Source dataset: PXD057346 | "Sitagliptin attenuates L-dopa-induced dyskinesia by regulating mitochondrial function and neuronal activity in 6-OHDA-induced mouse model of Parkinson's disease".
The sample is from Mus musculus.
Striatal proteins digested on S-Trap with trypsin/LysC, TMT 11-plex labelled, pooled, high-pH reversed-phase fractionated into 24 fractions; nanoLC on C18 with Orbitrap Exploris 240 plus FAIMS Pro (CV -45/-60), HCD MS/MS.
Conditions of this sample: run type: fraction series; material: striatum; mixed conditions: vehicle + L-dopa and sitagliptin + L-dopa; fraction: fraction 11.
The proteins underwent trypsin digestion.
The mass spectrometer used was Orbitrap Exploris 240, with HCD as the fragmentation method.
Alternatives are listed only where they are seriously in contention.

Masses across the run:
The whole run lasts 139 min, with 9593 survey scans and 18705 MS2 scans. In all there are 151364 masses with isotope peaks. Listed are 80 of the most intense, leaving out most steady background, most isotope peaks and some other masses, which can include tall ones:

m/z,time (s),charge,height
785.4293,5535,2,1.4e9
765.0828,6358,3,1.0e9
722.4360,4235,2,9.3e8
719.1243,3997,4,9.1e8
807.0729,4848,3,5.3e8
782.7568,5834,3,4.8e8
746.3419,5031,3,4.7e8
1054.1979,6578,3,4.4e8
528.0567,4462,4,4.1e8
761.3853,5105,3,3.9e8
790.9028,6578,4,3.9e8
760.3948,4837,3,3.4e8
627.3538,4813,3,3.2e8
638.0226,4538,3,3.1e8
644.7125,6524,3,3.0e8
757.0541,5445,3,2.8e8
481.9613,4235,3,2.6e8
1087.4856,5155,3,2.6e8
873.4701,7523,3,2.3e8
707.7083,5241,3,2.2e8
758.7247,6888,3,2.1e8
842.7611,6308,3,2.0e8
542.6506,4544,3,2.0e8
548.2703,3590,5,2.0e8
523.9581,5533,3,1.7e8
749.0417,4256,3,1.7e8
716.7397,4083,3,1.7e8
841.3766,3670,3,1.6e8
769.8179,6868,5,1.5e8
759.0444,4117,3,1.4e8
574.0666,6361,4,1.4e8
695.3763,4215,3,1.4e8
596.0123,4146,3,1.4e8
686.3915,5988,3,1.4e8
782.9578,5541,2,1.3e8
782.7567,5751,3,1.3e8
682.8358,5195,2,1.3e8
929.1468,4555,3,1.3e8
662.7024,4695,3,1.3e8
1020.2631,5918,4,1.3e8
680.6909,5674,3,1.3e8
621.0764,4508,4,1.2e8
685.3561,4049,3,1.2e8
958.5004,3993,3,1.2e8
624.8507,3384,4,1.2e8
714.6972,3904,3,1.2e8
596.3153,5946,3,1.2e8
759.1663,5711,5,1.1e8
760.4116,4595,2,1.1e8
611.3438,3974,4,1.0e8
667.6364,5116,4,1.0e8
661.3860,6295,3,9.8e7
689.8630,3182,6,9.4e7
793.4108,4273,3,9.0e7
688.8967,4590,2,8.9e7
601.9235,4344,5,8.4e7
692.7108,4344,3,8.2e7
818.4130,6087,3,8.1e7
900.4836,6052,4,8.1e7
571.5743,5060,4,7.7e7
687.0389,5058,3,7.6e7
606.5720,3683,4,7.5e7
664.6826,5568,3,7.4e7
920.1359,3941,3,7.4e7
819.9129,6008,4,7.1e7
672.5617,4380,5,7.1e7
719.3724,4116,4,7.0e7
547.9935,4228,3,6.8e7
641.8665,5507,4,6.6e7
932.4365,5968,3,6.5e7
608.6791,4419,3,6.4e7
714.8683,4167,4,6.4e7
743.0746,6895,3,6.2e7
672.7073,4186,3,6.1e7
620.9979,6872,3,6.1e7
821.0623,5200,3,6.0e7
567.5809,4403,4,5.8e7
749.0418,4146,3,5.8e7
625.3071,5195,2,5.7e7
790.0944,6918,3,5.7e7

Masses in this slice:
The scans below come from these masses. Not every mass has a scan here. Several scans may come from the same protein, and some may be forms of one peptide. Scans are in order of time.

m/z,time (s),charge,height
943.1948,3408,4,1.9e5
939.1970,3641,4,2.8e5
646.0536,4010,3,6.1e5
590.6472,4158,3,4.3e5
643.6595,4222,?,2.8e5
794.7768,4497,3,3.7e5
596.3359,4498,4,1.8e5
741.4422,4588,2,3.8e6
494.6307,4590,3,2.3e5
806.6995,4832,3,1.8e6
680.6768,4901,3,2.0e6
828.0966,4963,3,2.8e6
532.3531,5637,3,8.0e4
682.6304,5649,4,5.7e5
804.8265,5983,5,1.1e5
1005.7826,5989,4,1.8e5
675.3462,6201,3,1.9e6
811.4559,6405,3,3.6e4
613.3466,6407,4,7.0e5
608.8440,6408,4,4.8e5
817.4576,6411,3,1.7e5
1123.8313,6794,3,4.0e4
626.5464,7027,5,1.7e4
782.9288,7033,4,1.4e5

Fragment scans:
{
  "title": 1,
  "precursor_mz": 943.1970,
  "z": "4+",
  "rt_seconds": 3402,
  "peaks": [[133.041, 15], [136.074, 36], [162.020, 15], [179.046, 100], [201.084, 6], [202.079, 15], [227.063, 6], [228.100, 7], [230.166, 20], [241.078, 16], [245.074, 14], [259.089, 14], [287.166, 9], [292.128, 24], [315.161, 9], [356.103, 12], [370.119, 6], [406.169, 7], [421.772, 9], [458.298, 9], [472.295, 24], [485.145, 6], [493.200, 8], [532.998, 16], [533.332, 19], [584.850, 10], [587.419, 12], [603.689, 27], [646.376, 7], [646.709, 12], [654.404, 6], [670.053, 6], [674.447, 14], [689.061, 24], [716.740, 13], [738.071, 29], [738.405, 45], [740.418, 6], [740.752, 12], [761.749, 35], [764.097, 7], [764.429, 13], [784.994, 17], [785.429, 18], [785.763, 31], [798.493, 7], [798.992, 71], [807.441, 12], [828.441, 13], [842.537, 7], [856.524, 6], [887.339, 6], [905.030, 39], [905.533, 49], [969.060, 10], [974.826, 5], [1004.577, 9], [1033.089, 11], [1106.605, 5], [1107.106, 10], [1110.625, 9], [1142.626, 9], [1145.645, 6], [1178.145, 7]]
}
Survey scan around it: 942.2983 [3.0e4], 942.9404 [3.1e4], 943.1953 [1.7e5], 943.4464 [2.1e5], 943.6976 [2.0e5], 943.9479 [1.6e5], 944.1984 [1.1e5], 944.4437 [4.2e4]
Suggested sequence: [TMT6plex]-K[TMT6plex]SPATPQAK[TMT6plex]PDGAAGM[Oxidation]AAEEEEDEYSGGLC[Carbamidomethyl]
Posterior probability: 99%
Alternative assignments: none in contention
Explained peaks:
  133.041 imm C(cam)
  136.074 imm Y
  179.046 y1
  201.084 int(AE)
  202.079 int(SGG)
  227.063 int(ED-H2O)
  230.166 cleaved tag
  241.078 int(EE-H2O)
  245.074 int(ED)
  259.089 int(EE)
  292.128 y2
  315.161 int(SGGL)
  406.169 y4
  421.772 b4^2
  472.295 b5^2
  493.200 y5
  532.998 b9^3
  533.332 b9^3 isotope
  584.850 b7^2
  587.419 b1
  603.689 b11^3
  646.376 b13^3
  646.709 b13^3 isotope
  654.404 int(PQAK[TMT6plex])
  670.053 b14^3
  674.447 b2
  689.061 b15^3
  738.071 b16^3
  738.405 b16^3 isotope
  761.749 b17^3
  785.429 b18^3
  785.763 b18^3 isotope
  798.992 b9^2
  828.441 b19^3
  842.537 b4
  905.030 b11^2
  905.533 b11^2 isotope
  969.060 b13^2
  1004.577 b14^2
  1033.089 b15^2
  1106.605 b16^2
  1107.106 b16^2 isotope

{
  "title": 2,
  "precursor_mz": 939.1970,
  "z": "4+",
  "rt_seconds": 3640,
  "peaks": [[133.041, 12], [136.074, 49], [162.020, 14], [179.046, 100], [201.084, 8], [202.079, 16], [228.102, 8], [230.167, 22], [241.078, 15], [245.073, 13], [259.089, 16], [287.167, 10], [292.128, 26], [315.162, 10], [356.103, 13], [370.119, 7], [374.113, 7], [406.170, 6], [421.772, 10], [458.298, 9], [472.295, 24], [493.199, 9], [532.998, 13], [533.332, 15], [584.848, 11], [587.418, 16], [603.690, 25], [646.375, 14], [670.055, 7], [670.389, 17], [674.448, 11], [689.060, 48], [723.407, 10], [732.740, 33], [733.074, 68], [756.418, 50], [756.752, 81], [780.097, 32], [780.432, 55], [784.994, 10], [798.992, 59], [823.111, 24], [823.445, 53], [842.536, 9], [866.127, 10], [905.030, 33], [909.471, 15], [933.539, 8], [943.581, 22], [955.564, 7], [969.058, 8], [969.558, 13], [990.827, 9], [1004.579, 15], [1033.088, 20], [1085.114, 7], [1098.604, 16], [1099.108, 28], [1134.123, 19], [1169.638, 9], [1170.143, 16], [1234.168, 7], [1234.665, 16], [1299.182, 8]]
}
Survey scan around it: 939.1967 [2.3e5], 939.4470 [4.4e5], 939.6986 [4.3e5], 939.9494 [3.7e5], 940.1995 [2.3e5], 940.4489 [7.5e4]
Relative to scan 1, this peptide measures about 16.00 Da lighter. Shared peaks include that scan's b14^2, b14^3, b15^2, b15^3, y1, y2, y4 and y5. Shifted by that mass, divided by the ion's charge: that scan's b16^2 to 1098.604, b16^3 to 732.740, b17^3 to 756.418, b18^3 to 780.097, b19^3 to 823.111.
Suggested sequence: [TMT6plex]-K[TMT6plex]SPATPQAK[TMT6plex]PDGAAGMAAEEEEDEYSGGLC[Carbamidomethyl]
Posterior probability: 99%
Alternative assignments: none in contention
Explained peaks:
  133.041 imm C(cam)
  136.074 imm Y
  179.046 y1
  201.084 int(AE)
  202.079 int(SGG)
  230.167 cleaved tag
  241.078 int(EE-H2O)
  245.073 int(ED)
  259.089 int(EE)
  292.128 y2
  315.162 int(SGGL)
  356.103 int(EED-H2O)
  374.113 int(EED)
  406.170 y4
  421.772 b4^2
  472.295 b5^2
  493.199 y5
  532.998 b9^3
  533.332 b9^3 isotope
  584.848 b7^2
  587.418 b1
  603.690 b11^3
  646.375 b13^3
  670.055 b14^3
  670.389 b14^3 isotope
  674.448 b2
  689.060 b15^3
  732.740 b16^3
  733.074 b16^3 isotope
  756.418 b17^3
  756.752 b17^3 isotope
  780.097 b18^3
  780.432 b18^3 isotope
  798.992 b9^2
  823.111 b19^3
  823.445 b19^3 isotope
  842.536 b4
  866.127 b20^3
  905.030 b11^2
  933.539 b12^2
  943.581 b5
  969.058 b13^2
  969.558 b13^2 isotope
  1004.579 b14^2
  1033.088 b15^2
  1098.604 b16^2
  1099.108 b16^2 isotope
  1134.123 b17^2
  1169.638 b18^2
  1170.143 b18^2 isotope
  1234.168 b19^2
  1234.665 b19^2 isotope

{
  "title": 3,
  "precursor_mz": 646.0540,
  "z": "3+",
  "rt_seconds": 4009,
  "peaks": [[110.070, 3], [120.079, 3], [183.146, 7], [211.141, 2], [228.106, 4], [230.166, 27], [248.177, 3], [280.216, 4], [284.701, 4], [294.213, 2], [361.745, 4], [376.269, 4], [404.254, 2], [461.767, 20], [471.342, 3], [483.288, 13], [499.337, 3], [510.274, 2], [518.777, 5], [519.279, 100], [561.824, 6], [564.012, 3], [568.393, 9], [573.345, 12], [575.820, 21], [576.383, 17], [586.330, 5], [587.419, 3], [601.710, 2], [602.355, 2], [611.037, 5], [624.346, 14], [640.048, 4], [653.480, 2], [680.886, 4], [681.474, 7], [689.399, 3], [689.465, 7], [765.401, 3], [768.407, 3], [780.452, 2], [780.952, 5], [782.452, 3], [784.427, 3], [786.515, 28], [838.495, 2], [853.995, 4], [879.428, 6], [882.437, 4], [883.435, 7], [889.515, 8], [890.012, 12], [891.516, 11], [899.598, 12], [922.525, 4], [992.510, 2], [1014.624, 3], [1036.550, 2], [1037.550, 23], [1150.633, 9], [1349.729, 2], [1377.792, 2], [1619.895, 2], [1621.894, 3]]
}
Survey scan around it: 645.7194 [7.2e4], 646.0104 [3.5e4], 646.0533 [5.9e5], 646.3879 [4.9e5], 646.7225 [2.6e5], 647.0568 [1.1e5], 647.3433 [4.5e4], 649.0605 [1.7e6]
Suggested sequence: [TMT6plex]-K[TMT6plex]YGDDLPIK[TMT6plex]LS
Posterior probability: 99%
Alternative assignments: none in contention
Explained peaks:
  183.146 int(LP-CO)
  211.141 int(LP)
  230.166 cleaved tag
  294.213 b1^2
  404.254 b3^2
  461.767 b4^2
  471.342 int(IK[TMT6plex])
  510.274 b5-H2O^2
  519.279 b5^2
  568.393 int(PIK[TMT6plex])
  575.820 b6^2
  576.383 y3
  587.419 b1
  624.346 b7^2
  640.048 precursor-H2O^3
  680.886 b8^2
  681.474 int(LPIK[TMT6plex])
  689.465 y4
  786.515 y5
  899.598 y6
  922.525 b4
  1014.624 y7
  1037.550 b5
  1150.633 b6
  1349.729 y10

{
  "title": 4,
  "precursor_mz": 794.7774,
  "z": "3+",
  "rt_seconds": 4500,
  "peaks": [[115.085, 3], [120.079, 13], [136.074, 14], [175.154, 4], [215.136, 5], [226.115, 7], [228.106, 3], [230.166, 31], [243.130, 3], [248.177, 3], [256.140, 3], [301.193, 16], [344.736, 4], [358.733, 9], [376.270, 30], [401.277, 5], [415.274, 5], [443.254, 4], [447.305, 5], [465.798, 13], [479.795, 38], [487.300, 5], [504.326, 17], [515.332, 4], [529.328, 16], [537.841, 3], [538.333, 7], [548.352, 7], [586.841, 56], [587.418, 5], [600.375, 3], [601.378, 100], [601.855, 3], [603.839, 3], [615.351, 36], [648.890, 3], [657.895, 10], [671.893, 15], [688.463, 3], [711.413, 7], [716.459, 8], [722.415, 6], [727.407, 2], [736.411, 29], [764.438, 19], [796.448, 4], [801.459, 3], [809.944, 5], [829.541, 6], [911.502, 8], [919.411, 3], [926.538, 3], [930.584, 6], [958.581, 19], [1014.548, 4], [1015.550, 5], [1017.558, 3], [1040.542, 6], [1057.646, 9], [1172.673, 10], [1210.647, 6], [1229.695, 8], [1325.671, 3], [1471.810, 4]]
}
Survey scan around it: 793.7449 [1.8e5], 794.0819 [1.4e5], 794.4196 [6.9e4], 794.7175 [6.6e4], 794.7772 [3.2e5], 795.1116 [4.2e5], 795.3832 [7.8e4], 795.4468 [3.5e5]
Suggested sequence: [TMT6plex]-K[TMT6plex]ELEVN[Deamidated]GIEFYPQK[TMT6plex]
Posterior probability: 99%
Alternative assignments: none in contention
Explained peaks:
  120.079 imm F
  136.074 imm Y
  215.136 int(EL-CO)
  226.115 int(PQ)
  230.166 cleaved tag
  243.130 int(EL)
  301.193 y3^2
  358.733 b2^2
  376.270 y1
  415.274 b3^2
  479.795 b4^2
  487.300 y2-NH3
  504.326 y2
  529.328 b5^2
  586.841 b6^2
  587.418 b1
  601.378 y3
  615.351 b7^2
  671.893 b8^2
  688.463 a2
  716.459 b2
  727.407 b9-H2O^2
  736.411 b9^2
  764.438 y4
  809.944 b10^2
  829.541 b3
  911.502 y5
  930.584 a4
  958.581 b4
  1040.542 y6
  1057.646 b5
  1172.673 b6
  1210.647 y8
  1229.695 b7
  1325.671 y9
  1471.810 b9

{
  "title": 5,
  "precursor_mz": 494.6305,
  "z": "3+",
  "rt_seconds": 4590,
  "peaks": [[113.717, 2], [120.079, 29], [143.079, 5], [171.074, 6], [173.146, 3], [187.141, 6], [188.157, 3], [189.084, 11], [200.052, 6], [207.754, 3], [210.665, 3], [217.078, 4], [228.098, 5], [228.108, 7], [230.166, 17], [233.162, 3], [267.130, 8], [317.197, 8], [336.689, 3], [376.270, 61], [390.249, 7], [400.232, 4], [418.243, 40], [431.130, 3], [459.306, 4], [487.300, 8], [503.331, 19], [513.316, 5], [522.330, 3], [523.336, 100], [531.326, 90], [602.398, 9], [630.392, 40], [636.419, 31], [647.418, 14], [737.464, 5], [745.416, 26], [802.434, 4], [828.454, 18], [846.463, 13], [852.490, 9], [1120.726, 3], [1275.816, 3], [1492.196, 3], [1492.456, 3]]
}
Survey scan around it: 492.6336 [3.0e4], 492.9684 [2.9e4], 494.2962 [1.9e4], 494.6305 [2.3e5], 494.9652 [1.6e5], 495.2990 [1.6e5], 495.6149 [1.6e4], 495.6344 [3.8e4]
Suggested sequence: [TMT6plex]-STLVN[Deamidated]TLFK[TMT6plex]
Posterior probability: 99%
Alternative assignments: none in contention
Explained peaks:
  120.079 imm F
  189.084 int(N[Deamidated]T-CO)
  217.078 int(N[Deamidated]T)
  230.166 cleaved tag
  317.197 b1
  376.270 y1
  390.249 a2
  400.232 b2-H2O
  418.243 b2
  503.331 a3
  513.316 b3-H2O
  523.336 y2
  531.326 b3
  602.398 a4
  630.392 b4
  636.419 y3
  737.464 y4
  745.416 b5
  828.454 b6-H2O
  846.463 b6
  852.490 y5

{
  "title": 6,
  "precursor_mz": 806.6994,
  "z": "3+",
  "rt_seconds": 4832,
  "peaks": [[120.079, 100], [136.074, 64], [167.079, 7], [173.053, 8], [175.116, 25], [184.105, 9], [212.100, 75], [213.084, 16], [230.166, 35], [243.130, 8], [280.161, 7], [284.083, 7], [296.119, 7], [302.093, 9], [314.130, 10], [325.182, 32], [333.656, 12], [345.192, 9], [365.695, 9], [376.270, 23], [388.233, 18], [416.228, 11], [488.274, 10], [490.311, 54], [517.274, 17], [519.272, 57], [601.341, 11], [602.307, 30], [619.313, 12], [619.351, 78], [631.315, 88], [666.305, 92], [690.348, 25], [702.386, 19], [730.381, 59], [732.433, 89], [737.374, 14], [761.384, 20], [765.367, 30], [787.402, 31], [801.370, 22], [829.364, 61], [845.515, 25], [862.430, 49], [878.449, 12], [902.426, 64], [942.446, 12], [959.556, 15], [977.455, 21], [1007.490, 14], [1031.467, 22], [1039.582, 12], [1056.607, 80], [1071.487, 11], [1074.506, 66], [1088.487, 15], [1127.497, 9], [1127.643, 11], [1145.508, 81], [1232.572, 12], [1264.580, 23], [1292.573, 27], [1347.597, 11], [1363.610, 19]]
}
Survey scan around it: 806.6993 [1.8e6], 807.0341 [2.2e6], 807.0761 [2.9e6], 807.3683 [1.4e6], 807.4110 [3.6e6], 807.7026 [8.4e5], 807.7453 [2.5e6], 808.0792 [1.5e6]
Suggested sequence: [TMT6plex]-ASMM[Oxidation]YLEN[Deamidated]GTPDTAAMALER
Posterior probability: 90%
Alternative assignments: none in contention
Explained peaks:
  136.074 imm Y
  175.116 y1
  230.166 cleaved tag
  284.083 int(EN[Deamidated]G-H2O)
  296.119 int(TPD-H2O)
  302.093 int(EN[Deamidated]G)
  314.130 int(TPD)
  388.233 b2
  488.274 y4
  519.272 b3
  602.307 b4-CH4SO
  619.313 y5
  666.305 b4
  690.348 y6
  761.384 y7
  765.367 b5-CH4SO
  801.370 a5
  829.364 b5
  862.430 y8
  878.449 b6-CH4SO
  942.446 b6
  977.455 y9
  1007.490 b7-CH4SO
  1071.487 b7
  1074.506 y10
  1232.572 y12
  1347.597 y13

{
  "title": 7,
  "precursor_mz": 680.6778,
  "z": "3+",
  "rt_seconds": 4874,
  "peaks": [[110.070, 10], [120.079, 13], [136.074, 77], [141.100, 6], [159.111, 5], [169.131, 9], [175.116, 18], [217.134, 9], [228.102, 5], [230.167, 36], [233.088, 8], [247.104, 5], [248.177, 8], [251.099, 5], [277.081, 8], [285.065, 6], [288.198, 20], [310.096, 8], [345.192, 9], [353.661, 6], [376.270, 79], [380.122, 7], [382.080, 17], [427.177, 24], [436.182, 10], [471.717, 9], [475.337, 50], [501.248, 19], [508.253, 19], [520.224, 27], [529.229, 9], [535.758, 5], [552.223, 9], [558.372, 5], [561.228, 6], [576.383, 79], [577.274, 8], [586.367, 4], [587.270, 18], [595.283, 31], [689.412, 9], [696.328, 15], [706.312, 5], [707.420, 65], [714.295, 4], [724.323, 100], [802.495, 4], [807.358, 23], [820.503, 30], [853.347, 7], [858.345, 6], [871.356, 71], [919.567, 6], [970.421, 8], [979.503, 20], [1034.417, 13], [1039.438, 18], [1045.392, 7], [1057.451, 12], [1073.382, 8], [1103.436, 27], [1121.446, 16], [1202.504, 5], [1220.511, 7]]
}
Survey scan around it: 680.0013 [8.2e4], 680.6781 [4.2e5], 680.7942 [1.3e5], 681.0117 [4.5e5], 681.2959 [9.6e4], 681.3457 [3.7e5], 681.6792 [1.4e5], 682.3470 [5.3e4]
Suggested sequence: [TMT6plex]-DYSEM[Oxidation]YSVIMTVK[TMT6plex]
Posterior probability: 99%
Alternative assignments: none in contention
Explained peaks:
  136.074 imm Y
  230.167 cleaved tag
  233.088 int(YS-H2O)
  251.099 int(YS)
  277.081 int(EM[Oxidation])
  345.192 b1
  376.270 y1
  475.337 y2
  508.253 b2
  558.372 y3-H2O
  576.383 y3
  577.274 b3-H2O
  595.283 b3
  689.412 y4-H2O
  696.328 a4
  706.312 b4-H2O
  707.420 y4
  724.323 b4
  802.495 y5-H2O
  807.358 b5-CH4SO
  820.503 y5
  853.347 b5-H2O
  871.356 b5
  919.567 y6
  970.421 b6-CH4SO
  1034.417 b6
  1057.451 b7-CH4SO
  1103.436 b7-H2O
  1121.446 b7
  1202.504 b8-H2O
  1220.511 b8

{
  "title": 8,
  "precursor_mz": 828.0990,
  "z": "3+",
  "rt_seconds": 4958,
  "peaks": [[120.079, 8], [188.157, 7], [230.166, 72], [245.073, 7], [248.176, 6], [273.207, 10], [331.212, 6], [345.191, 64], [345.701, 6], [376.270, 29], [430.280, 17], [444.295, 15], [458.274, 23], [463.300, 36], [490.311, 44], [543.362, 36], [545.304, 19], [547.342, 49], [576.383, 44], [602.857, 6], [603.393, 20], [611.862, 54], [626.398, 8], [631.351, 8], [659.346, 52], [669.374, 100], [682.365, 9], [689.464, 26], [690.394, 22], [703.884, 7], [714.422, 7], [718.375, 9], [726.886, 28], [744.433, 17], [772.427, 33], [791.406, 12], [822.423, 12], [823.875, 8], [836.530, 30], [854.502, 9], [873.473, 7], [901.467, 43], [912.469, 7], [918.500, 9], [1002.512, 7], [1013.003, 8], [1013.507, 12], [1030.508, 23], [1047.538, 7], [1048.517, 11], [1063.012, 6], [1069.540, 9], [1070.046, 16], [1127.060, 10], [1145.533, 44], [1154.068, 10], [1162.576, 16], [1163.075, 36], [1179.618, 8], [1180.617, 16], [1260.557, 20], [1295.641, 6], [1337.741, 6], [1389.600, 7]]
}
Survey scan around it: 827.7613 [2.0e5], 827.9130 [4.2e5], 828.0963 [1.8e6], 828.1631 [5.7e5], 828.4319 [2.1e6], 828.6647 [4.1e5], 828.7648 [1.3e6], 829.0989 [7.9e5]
Suggested sequence: [TMT6plex]-DISNLEEN[Deamidated]DETRFILSK[TMT6plex]
Posterior probability: 99%
Alternative assignments: none in contention
Explained peaks:
  120.079 imm F
  230.166 cleaved tag
  245.073 int(EN[Deamidated])
  345.191 b1
  376.270 y1
  430.280 a2
  458.274 b2
  463.300 y2
  545.304 b3
  547.342 y7^2
  576.383 y3
  602.857 y8-H2O^2
  611.862 y8^2
  631.351 a4
  659.346 b4
  669.374 y9^2
  689.464 y4
  718.375 y10-NH3^2
  726.886 y10^2
  744.433 a5
  772.427 b5
  791.406 y11^2
  822.423 precursor-NH3^3
  823.875 b12^2
  836.530 y5
  873.473 a6
  901.467 b6
  912.469 y13^2
  1002.512 a7
  1013.003 y15^2
  1013.507 y15^2 isotope
  1030.508 b7
  1069.540 y16^2
  1070.046 y16^2 isotope
  1145.533 b8
  1260.557 b9
  1337.741 y9
  1389.600 b10

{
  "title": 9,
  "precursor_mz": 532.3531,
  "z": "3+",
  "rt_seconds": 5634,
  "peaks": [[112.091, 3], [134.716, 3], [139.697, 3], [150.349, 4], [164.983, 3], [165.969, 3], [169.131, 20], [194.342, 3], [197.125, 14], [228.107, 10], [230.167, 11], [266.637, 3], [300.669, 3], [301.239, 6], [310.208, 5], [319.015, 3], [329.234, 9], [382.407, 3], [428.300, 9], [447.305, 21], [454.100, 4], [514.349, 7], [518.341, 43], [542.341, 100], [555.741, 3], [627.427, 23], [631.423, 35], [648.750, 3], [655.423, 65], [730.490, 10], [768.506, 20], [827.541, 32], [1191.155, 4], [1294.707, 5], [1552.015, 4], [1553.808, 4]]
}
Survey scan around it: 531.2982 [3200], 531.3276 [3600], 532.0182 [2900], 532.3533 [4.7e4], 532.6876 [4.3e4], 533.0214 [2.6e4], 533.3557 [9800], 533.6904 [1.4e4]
Suggested sequence: [TMT6plex]-VVNIIPVIAK[TMT6plex]A
Posterior probability: 99%
Alternative assignments: none in contention
Explained peaks:
  169.131 int(PV-CO)
  197.125 int(PV)
  230.167 cleaved tag
  301.239 a1
  310.208 int(IPV)
  329.234 b1
  428.300 b2
  447.305 y2
  514.349 a3
  518.341 y3
  542.341 b3
  627.427 a4
  631.423 y4
  655.423 b4
  730.490 y5
  768.506 b5
  827.541 y6

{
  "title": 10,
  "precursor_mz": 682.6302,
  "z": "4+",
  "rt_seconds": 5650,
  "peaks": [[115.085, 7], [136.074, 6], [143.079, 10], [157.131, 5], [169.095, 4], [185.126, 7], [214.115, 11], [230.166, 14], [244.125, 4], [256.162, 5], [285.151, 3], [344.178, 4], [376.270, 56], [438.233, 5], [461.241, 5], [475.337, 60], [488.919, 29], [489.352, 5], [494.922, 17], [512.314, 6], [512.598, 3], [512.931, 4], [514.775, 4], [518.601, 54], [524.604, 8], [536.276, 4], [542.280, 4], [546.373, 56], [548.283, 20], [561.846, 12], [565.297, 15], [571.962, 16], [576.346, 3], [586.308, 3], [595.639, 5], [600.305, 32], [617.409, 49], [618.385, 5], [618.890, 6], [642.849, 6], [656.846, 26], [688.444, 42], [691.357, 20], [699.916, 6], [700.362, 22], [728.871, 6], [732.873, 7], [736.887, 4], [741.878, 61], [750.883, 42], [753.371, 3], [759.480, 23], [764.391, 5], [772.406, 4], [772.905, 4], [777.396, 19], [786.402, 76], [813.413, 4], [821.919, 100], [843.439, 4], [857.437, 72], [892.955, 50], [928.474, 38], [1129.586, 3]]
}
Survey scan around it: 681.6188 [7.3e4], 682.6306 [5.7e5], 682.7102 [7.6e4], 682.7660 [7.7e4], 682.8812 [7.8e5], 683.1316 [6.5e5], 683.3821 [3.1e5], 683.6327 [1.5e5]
Suggested sequence: [TMT6plex]-VERDIGEGNLSTAAAAALAAAAVK[TMT6plex]
Posterior probability: 99%
Alternative assignments: none in contention
Explained peaks:
  115.085 int(AA-CO)
  143.079 int(AA)
  157.131 int(AL-CO)
  185.126 int(AL)
  214.115 int(AAA)
  230.166 cleaved tag
  244.125 int(TAA)
  256.162 int(AAL)
  285.151 int(GNL)
  376.270 y1
  475.337 y2
  514.775 b7^2
  546.373 y3
  600.305 b9^2
  617.409 y4
  656.846 b10^2
  688.444 y5
  691.357 b11-H2O^2
  700.362 b11^2
  741.878 b12-H2O^2
  750.883 b12^2
  759.480 y6
  777.396 b13-H2O^2
  786.402 b13^2
  813.413 b14-NH3^2
  821.919 b14^2
  857.437 b15^2
  892.955 b16^2
  928.474 b17^2

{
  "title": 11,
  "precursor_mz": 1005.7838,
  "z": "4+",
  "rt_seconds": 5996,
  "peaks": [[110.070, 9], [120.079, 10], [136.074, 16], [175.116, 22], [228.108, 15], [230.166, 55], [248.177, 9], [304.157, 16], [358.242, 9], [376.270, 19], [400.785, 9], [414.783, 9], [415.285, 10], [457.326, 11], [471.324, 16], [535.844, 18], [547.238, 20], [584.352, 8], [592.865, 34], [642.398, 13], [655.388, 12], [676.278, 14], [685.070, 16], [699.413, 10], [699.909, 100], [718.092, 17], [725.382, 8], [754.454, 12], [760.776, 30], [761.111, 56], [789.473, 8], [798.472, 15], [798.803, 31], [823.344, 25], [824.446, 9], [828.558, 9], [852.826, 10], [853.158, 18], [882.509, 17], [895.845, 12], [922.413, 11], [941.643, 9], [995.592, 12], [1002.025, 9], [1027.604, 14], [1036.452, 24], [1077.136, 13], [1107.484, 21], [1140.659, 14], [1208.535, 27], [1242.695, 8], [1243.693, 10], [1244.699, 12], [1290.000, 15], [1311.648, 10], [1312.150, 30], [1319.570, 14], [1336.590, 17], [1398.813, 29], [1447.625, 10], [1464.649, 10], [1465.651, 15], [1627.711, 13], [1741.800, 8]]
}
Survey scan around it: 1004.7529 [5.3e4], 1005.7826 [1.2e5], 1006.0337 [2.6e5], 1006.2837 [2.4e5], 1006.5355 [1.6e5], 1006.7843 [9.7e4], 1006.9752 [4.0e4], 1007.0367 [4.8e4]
Suggested sequence: [TMT6plex]-AGK[TMT6plex]LIENVDPEK[TMT6plex]AVQLYQQTANVFENEER
Posterior probability: 99%
Alternative assignments: none in contention
Explained peaks:
  120.079 imm F
  136.074 imm Y
  175.116 y1
  230.166 cleaved tag
  304.157 y2
  358.242 b3^2
  414.783 b4^2
  415.285 b4^2 isotope
  471.324 b5^2
  535.844 b6^2
  547.238 y4
  584.352 b7-NH3^2
  592.865 b7^2
  642.398 b8^2
  655.388 int(PEK[TMT6plex]A)
  676.278 y5
  685.070 b13^3
  699.909 b9^2
  718.092 b14^3
  754.454 int(PEK[TMT6plex]AV)
  760.776 b15^3
  761.111 b15^3 isotope
  798.472 b16^3
  798.803 b16^3 isotope
  823.344 y6
  828.558 b4
  852.826 b17^3
  853.158 b17^3 isotope
  882.509 int(PEK[TMT6plex]AVQ)
  922.413 y7
  941.643 b5
  1036.452 y8
  1107.484 y9
  1140.659 b15^2
  1208.535 y10
  1311.648 y20^2
  1312.150 y20^2 isotope
  1319.570 y11-NH3
  1336.590 y11
  1398.813 b9
  1447.625 y12-NH3
  1464.649 y12
  1465.651 y12 isotope
  1627.711 y13

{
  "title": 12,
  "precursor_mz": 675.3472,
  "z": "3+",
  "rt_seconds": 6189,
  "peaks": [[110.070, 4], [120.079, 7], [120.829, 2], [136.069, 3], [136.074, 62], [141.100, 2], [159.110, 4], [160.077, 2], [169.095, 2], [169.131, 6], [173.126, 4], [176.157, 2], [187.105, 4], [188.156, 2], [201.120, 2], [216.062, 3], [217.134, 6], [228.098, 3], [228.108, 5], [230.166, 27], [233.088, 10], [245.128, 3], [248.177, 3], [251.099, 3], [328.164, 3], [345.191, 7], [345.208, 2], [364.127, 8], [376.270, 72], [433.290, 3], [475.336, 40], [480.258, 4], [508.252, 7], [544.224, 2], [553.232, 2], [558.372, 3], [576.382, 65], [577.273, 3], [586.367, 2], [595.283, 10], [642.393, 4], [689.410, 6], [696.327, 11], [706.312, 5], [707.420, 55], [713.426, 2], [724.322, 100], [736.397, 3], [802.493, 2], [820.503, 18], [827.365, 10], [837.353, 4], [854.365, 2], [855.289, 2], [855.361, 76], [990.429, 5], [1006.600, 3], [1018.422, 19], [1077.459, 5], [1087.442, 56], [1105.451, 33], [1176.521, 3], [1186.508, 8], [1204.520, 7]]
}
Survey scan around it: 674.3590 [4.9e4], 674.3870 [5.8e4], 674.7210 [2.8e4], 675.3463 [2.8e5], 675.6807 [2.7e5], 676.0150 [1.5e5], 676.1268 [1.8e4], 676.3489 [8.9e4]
Against scan 7, the neutral mass is about 15.99 Da lighter. Recurring here: that scan's b2, b3, b4, y1, y2, y3, y4 and y5. Shifted by that mass: scan 7's b5 to 855.361, b6 to 1018.422, b7 to 1105.451, b8 to 1204.520.
Suggested sequence: [TMT6plex]-DYSEMYSVIMTVK[TMT6plex]
Posterior probability: 99%
Alternative assignments: none in contention
Explained peaks:
  136.074 imm Y
  159.110 int(SV-CO)
  169.095 int(SV-H2O)
  173.126 int(TV-CO)
  187.105 int(SV)
  201.120 int(TV)
  217.134 int(IM-CO)
  230.166 cleaved tag
  233.088 int(YS-H2O)
  245.128 int(IM)
  251.099 int(YS)
  345.191 b1
  345.208 y4-H2O^2
  376.270 y1
  475.336 y2
  480.258 a2
  508.252 b2
  558.372 y3-H2O
  576.382 y3
  577.273 b3-H2O
  595.283 b3
  689.410 y4-H2O
  696.327 a4
  706.312 b4-H2O
  707.420 y4
  724.322 b4
  802.493 y5-H2O
  820.503 y5
  827.365 a5
  837.353 b5-H2O
  855.361 b5
  990.429 a6
  1006.600 y7
  1018.422 b6
  1077.459 a7
  1087.442 b7-H2O
  1105.451 b7
  1176.521 a8
  1186.508 b8-H2O
  1204.520 b8

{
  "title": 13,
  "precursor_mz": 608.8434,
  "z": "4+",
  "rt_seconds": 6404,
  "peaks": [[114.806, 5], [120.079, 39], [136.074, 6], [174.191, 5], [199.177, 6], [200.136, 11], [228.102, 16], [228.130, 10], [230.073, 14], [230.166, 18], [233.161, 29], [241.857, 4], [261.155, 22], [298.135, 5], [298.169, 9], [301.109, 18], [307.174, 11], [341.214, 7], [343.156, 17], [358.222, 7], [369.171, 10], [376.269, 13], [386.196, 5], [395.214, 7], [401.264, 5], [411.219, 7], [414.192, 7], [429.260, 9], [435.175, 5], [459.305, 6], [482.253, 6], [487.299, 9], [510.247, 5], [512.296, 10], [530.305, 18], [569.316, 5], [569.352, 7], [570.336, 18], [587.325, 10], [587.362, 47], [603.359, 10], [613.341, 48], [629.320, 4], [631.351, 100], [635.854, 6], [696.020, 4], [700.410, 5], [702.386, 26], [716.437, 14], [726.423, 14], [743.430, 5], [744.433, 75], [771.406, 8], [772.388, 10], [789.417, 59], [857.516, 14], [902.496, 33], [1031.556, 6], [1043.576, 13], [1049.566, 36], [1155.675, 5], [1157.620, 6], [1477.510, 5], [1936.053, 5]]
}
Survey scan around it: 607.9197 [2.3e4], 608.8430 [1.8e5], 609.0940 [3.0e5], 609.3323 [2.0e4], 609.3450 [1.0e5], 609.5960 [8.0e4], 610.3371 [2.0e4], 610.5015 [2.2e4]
Suggested sequence: [TMT6plex]-QATTIIADNIIFLSDQT[Dehydrated]K[TMT6plex]
Posterior probability: 90%
Alternative assignments: none in contention
Explained peaks:
  120.079 imm F
  200.136 int(NI-CO)
  228.130 int(NI)
  230.073 int(DN)
  230.166 cleaved tag
  233.161 int(IF-CO)
  261.155 int(IF)
  301.109 int(ADN)
  341.214 int(NII)
  343.156 int(DNI)
  358.222 b1
  376.269 y1
  395.214 y5^2
  401.264 a2
  414.192 int(IADN)
  429.260 b2
  459.305 y2
  512.296 b3-H2O
  530.305 b3
  569.352 y3-H2O
  570.336 y3-NH3
  587.362 y3
  603.359 a4
  613.341 b4-H2O
  631.351 b4
  702.386 y4
  716.437 a5
  726.423 b5-H2O
  744.433 b5
  771.406 y5-H2O
  772.388 y5-NH3
  789.417 y5
  857.516 b6
  902.496 y6
  1031.556 y7-H2O
  1043.576 b8
  1049.566 y7
  1157.620 b9

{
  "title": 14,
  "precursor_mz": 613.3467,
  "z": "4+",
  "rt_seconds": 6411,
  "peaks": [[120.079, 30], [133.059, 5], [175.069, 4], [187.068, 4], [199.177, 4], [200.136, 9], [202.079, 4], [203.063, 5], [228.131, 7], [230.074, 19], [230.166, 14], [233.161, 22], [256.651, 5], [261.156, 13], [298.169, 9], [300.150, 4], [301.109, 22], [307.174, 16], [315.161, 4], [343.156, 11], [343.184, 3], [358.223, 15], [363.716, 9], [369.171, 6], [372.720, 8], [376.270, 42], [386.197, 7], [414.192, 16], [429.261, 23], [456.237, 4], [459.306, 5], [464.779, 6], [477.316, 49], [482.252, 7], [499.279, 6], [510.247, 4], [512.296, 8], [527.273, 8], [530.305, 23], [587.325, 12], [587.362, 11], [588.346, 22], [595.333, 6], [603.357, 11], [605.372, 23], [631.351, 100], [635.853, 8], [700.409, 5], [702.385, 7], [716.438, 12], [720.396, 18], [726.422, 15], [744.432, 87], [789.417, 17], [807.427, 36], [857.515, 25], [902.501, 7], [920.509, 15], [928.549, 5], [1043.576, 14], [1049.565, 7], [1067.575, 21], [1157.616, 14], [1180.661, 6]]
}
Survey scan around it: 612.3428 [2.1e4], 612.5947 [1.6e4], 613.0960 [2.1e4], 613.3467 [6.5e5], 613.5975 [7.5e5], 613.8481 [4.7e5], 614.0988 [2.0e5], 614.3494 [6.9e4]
Against scan 13, the neutral mass is about 18.01 Da heavier. Shared peaks include scan 13's b2, b3, b4, b5, b6, b8, b9 and y1. Moved by the same mass: that scan's y2 to 477.316, y3 to 605.372, y4 to 720.396, y5 to 807.427, y6 to 920.509.
Suggested sequence: [TMT6plex]-QATTIIADNIIFLSDQTK[TMT6plex]
Posterior probability: 99%
Alternative assignments: none in contention
Explained peaks:
  120.079 imm F
  175.069 int(SD-CO)
  187.068 int(AD)
  200.136 int(NI-CO)
  202.079 int(DN-CO)
  203.063 int(SD)
  228.131 int(NI)
  230.074 int(DN)
  230.166 cleaved tag
  233.161 int(IF-CO)
  261.156 int(IF)
  300.150 int(IAD)
  301.109 int(ADN)
  343.156 int(DNI)
  358.223 b1
  376.270 y1
  414.192 int(IADN)
  429.261 b2
  456.237 int(DNII)
  459.306 y2-H2O
  477.316 y2
  512.296 b3-H2O
  530.305 b3
  587.362 y3-H2O
  588.346 y3-NH3
  603.357 a4
  605.372 y3
  631.351 b4
  702.385 y4-H2O
  716.438 a5
  720.396 y4
  726.422 b5-H2O
  744.432 b5
  789.417 y5-H2O
  807.427 y5
  857.515 b6
  902.501 y6-H2O
  920.509 y6
  928.549 b7
  1043.576 b8
  1049.565 y7-H2O
  1067.575 y7
  1157.616 b9
  1180.661 y8

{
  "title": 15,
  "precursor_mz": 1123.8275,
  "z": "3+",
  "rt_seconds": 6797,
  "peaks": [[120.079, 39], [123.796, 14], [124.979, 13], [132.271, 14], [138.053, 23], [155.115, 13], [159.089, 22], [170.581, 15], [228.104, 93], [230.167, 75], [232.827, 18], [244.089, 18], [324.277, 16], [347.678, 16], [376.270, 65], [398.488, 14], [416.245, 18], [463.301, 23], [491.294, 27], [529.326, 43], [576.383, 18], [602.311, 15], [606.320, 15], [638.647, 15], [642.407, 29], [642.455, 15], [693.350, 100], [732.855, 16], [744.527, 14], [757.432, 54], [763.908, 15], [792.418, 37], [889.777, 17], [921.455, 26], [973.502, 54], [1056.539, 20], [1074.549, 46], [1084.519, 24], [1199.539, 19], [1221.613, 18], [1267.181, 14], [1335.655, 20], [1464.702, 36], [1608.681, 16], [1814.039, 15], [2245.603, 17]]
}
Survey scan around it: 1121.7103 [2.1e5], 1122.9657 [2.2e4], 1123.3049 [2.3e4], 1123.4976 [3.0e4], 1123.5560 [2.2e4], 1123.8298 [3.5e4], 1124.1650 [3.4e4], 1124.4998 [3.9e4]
Suggested sequence: [TMT6plex]-WILDTDTFNEWM[Oxidation]NEEDYEVSDDK[TMT6plex] selected as M+1
Posterior probability: 75%
Alternative assignments: [TMT6plex]-WILDTDTFNEWM[Oxidation]N[Deamidated]EEDYEVSDDK[TMT6plex] [15%]; [TMT6plex]-WILDTDTFNEW[Oxidation]MNEEDYEVSDDK[TMT6plex] selected as M+1 [5%]
Explained peaks for the first candidate:
  120.079 imm F
  159.089 imm W
  230.167 cleaved tag
  244.089 int(NE)
  376.270 y1
  416.245 b1
  491.294 y2
  529.326 b2
  606.320 y3
  642.407 b3
  693.350 y4
  757.432 b4
  792.418 y5
  921.455 y6
  973.502 b6
  1056.539 b7-H2O
  1074.549 b7
  1084.519 y7
  1199.539 y8
  1221.613 b8
  1335.655 b9
  1464.702 b10

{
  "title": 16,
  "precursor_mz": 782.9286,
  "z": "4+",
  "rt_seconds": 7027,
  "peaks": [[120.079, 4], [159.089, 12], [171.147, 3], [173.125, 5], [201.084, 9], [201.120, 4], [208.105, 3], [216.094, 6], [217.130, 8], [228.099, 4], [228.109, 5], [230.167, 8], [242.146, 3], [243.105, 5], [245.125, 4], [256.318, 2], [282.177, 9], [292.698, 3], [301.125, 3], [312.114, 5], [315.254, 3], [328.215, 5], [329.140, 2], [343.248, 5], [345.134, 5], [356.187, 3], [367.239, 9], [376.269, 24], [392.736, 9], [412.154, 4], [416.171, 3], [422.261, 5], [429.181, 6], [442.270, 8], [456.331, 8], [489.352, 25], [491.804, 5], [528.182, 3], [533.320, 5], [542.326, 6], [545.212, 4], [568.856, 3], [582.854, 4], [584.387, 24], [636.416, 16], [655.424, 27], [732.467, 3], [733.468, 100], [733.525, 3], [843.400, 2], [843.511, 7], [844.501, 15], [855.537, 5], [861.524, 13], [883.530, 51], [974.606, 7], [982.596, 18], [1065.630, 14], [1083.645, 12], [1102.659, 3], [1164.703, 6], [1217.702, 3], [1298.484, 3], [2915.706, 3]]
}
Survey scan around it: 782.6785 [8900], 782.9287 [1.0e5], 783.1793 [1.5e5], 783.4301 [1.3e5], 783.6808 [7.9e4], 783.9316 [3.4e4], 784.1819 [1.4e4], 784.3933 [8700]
Suggested sequence: [TMT6plex]-ILQAEVVTVSQEAEWNQIQPFLK[TMT6plex]
Posterior probability: 99%
Alternative assignments: none in contention
Explained peaks:
  120.079 imm F
  159.089 imm W
  173.125 int(VT-CO)
  201.084 int(AE)
  201.120 int(VT)
  216.094 int(SQ)
  217.130 int(PF-CO)
  230.167 cleaved tag
  242.146 int(LQ)
  243.105 int(NQ)
  245.125 int(PF)
  301.125 int(WN)
  315.254 a1
  329.140 int(QAE)
  343.248 b1
  345.134 int(SQE)
  356.187 int(NQI)
  367.239 y4^2
  376.269 y1
  416.171 int(SQEA)
  429.181 int(WNQ)
  456.331 b2
  489.352 y2
  584.387 b3
  636.416 y3
  655.424 b4
  733.468 y4
  844.501 y5-NH3
  855.537 a6
  861.524 y5
  883.530 b6
  974.606 y6
  982.596 b7
  1065.630 b8-H2O
  1083.645 b8
  1102.659 y7
  1164.703 b9-H2O

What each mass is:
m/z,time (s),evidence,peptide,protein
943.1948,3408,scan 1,[TMT6plex]-K[TMT6plex]SPATPQAK[TMT6plex]PDGAAGM[Oxidation]AAEEEEDEYSGGLC[Carbamidomethyl],Napg
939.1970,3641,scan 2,[TMT6plex]-K[TMT6plex]SPATPQAK[TMT6plex]PDGAAGMAAEEEEDEYSGGLC[Carbamidomethyl],Napg
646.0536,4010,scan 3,[TMT6plex]-K[TMT6plex]YGDDLPIK[TMT6plex]LS,Exd2
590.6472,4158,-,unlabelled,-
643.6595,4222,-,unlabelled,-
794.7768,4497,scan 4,[TMT6plex]-K[TMT6plex]ELEVN[Deamidated]GIEFYPQK[TMT6plex],Septin3
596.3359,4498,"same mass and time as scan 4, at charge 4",[TMT6plex]-K[TMT6plex]ELEVN[Deamidated]GIEFYPQK[TMT6plex],Septin3
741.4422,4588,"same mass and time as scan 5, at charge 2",[TMT6plex]-STLVN[Deamidated]TLFK[TMT6plex],Septin3
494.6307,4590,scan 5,[TMT6plex]-STLVN[Deamidated]TLFK[TMT6plex],Septin3
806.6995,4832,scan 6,[TMT6plex]-ASMM[Oxidation]YLEN[Deamidated]GTPDTAAMALER,Napg
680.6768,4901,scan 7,[TMT6plex]-DYSEM[Oxidation]YSVIMTVK[TMT6plex],Slc6a17
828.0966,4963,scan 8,[TMT6plex]-DISNLEEN[Deamidated]DETRFILSK[TMT6plex],Slc6a17
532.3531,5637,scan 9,[TMT6plex]-VVNIIPVIAK[TMT6plex]A,Septin3
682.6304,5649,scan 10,[TMT6plex]-VERDIGEGNLSTAAAAALAAAAVK[TMT6plex],Smarcc2
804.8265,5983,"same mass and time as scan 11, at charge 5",[TMT6plex]-AGK[TMT6plex]LIENVDPEK[TMT6plex]AVQLYQQTANVFENEER,Napg
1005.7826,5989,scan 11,[TMT6plex]-AGK[TMT6plex]LIENVDPEK[TMT6plex]AVQLYQQTANVFENEER,Napg
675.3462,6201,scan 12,[TMT6plex]-DYSEMYSVIMTVK[TMT6plex],Slc6a17
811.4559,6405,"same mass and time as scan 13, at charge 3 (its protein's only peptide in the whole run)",[TMT6plex]-QATTIIADNIIFLSDQT[Dehydrated]K[TMT6plex],Ssbp1 (rests on one peptide)
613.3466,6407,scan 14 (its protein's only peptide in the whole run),[TMT6plex]-QATTIIADNIIFLSDQTK[TMT6plex],Ssbp1 (rests on one peptide)
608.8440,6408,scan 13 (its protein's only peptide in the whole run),[TMT6plex]-QATTIIADNIIFLSDQT[Dehydrated]K[TMT6plex],Ssbp1 (rests on one peptide)
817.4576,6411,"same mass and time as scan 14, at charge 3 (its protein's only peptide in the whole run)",[TMT6plex]-QATTIIADNIIFLSDQTK[TMT6plex],Ssbp1 (rests on one peptide)
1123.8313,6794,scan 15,[TMT6plex]-WILDTDTFNEWM[Oxidation]NEEDYEVSDDK[TMT6plex] selected as M+1 (modification uncertain),Smarcc2
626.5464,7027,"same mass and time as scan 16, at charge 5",[TMT6plex]-ILQAEVVTVSQEAEWNQIQPFLK[TMT6plex],Exd2
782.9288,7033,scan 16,[TMT6plex]-ILQAEVVTVSQEAEWNQIQPFLK[TMT6plex],Exd2

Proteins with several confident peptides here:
- Scans 1, 2, 6 and 11: 3 peptides of Gamma-soluble NSF attachment protein (Napg, Q9CWZ7). These scans cover residues 101-149 and 283-312 of its 312 residues.
- Scans 3 and 16: 2 peptides of Exonuclease 3'-5' domain-containing protein 2 (Exd2, Q8VEG4). These scans cover residues 103-125 and 640-650 of its 650 residues.
- Scans 4, 5 and 9: 3 peptides of Neuronal-specific septin-3 (Septin3, Q9Z1S5). These scans cover residues 75-83, 199-209 and 226-239 of its 350 residues.
- Scans 7, 8 and 12: 2 peptides of Sodium-dependent neutral amino acid transporter SLC6A17 (Slc6a17, Q8BJI1). These scans cover residues 401-413 and 663-679 of its 727 residues.
- Scans 10 and 15: 2 peptides of SWI/SNF complex subunit SMARCC2 (Smarcc2, Q6PDG5). These scans cover residues 241-263 and 849-872 of its 1213 residues.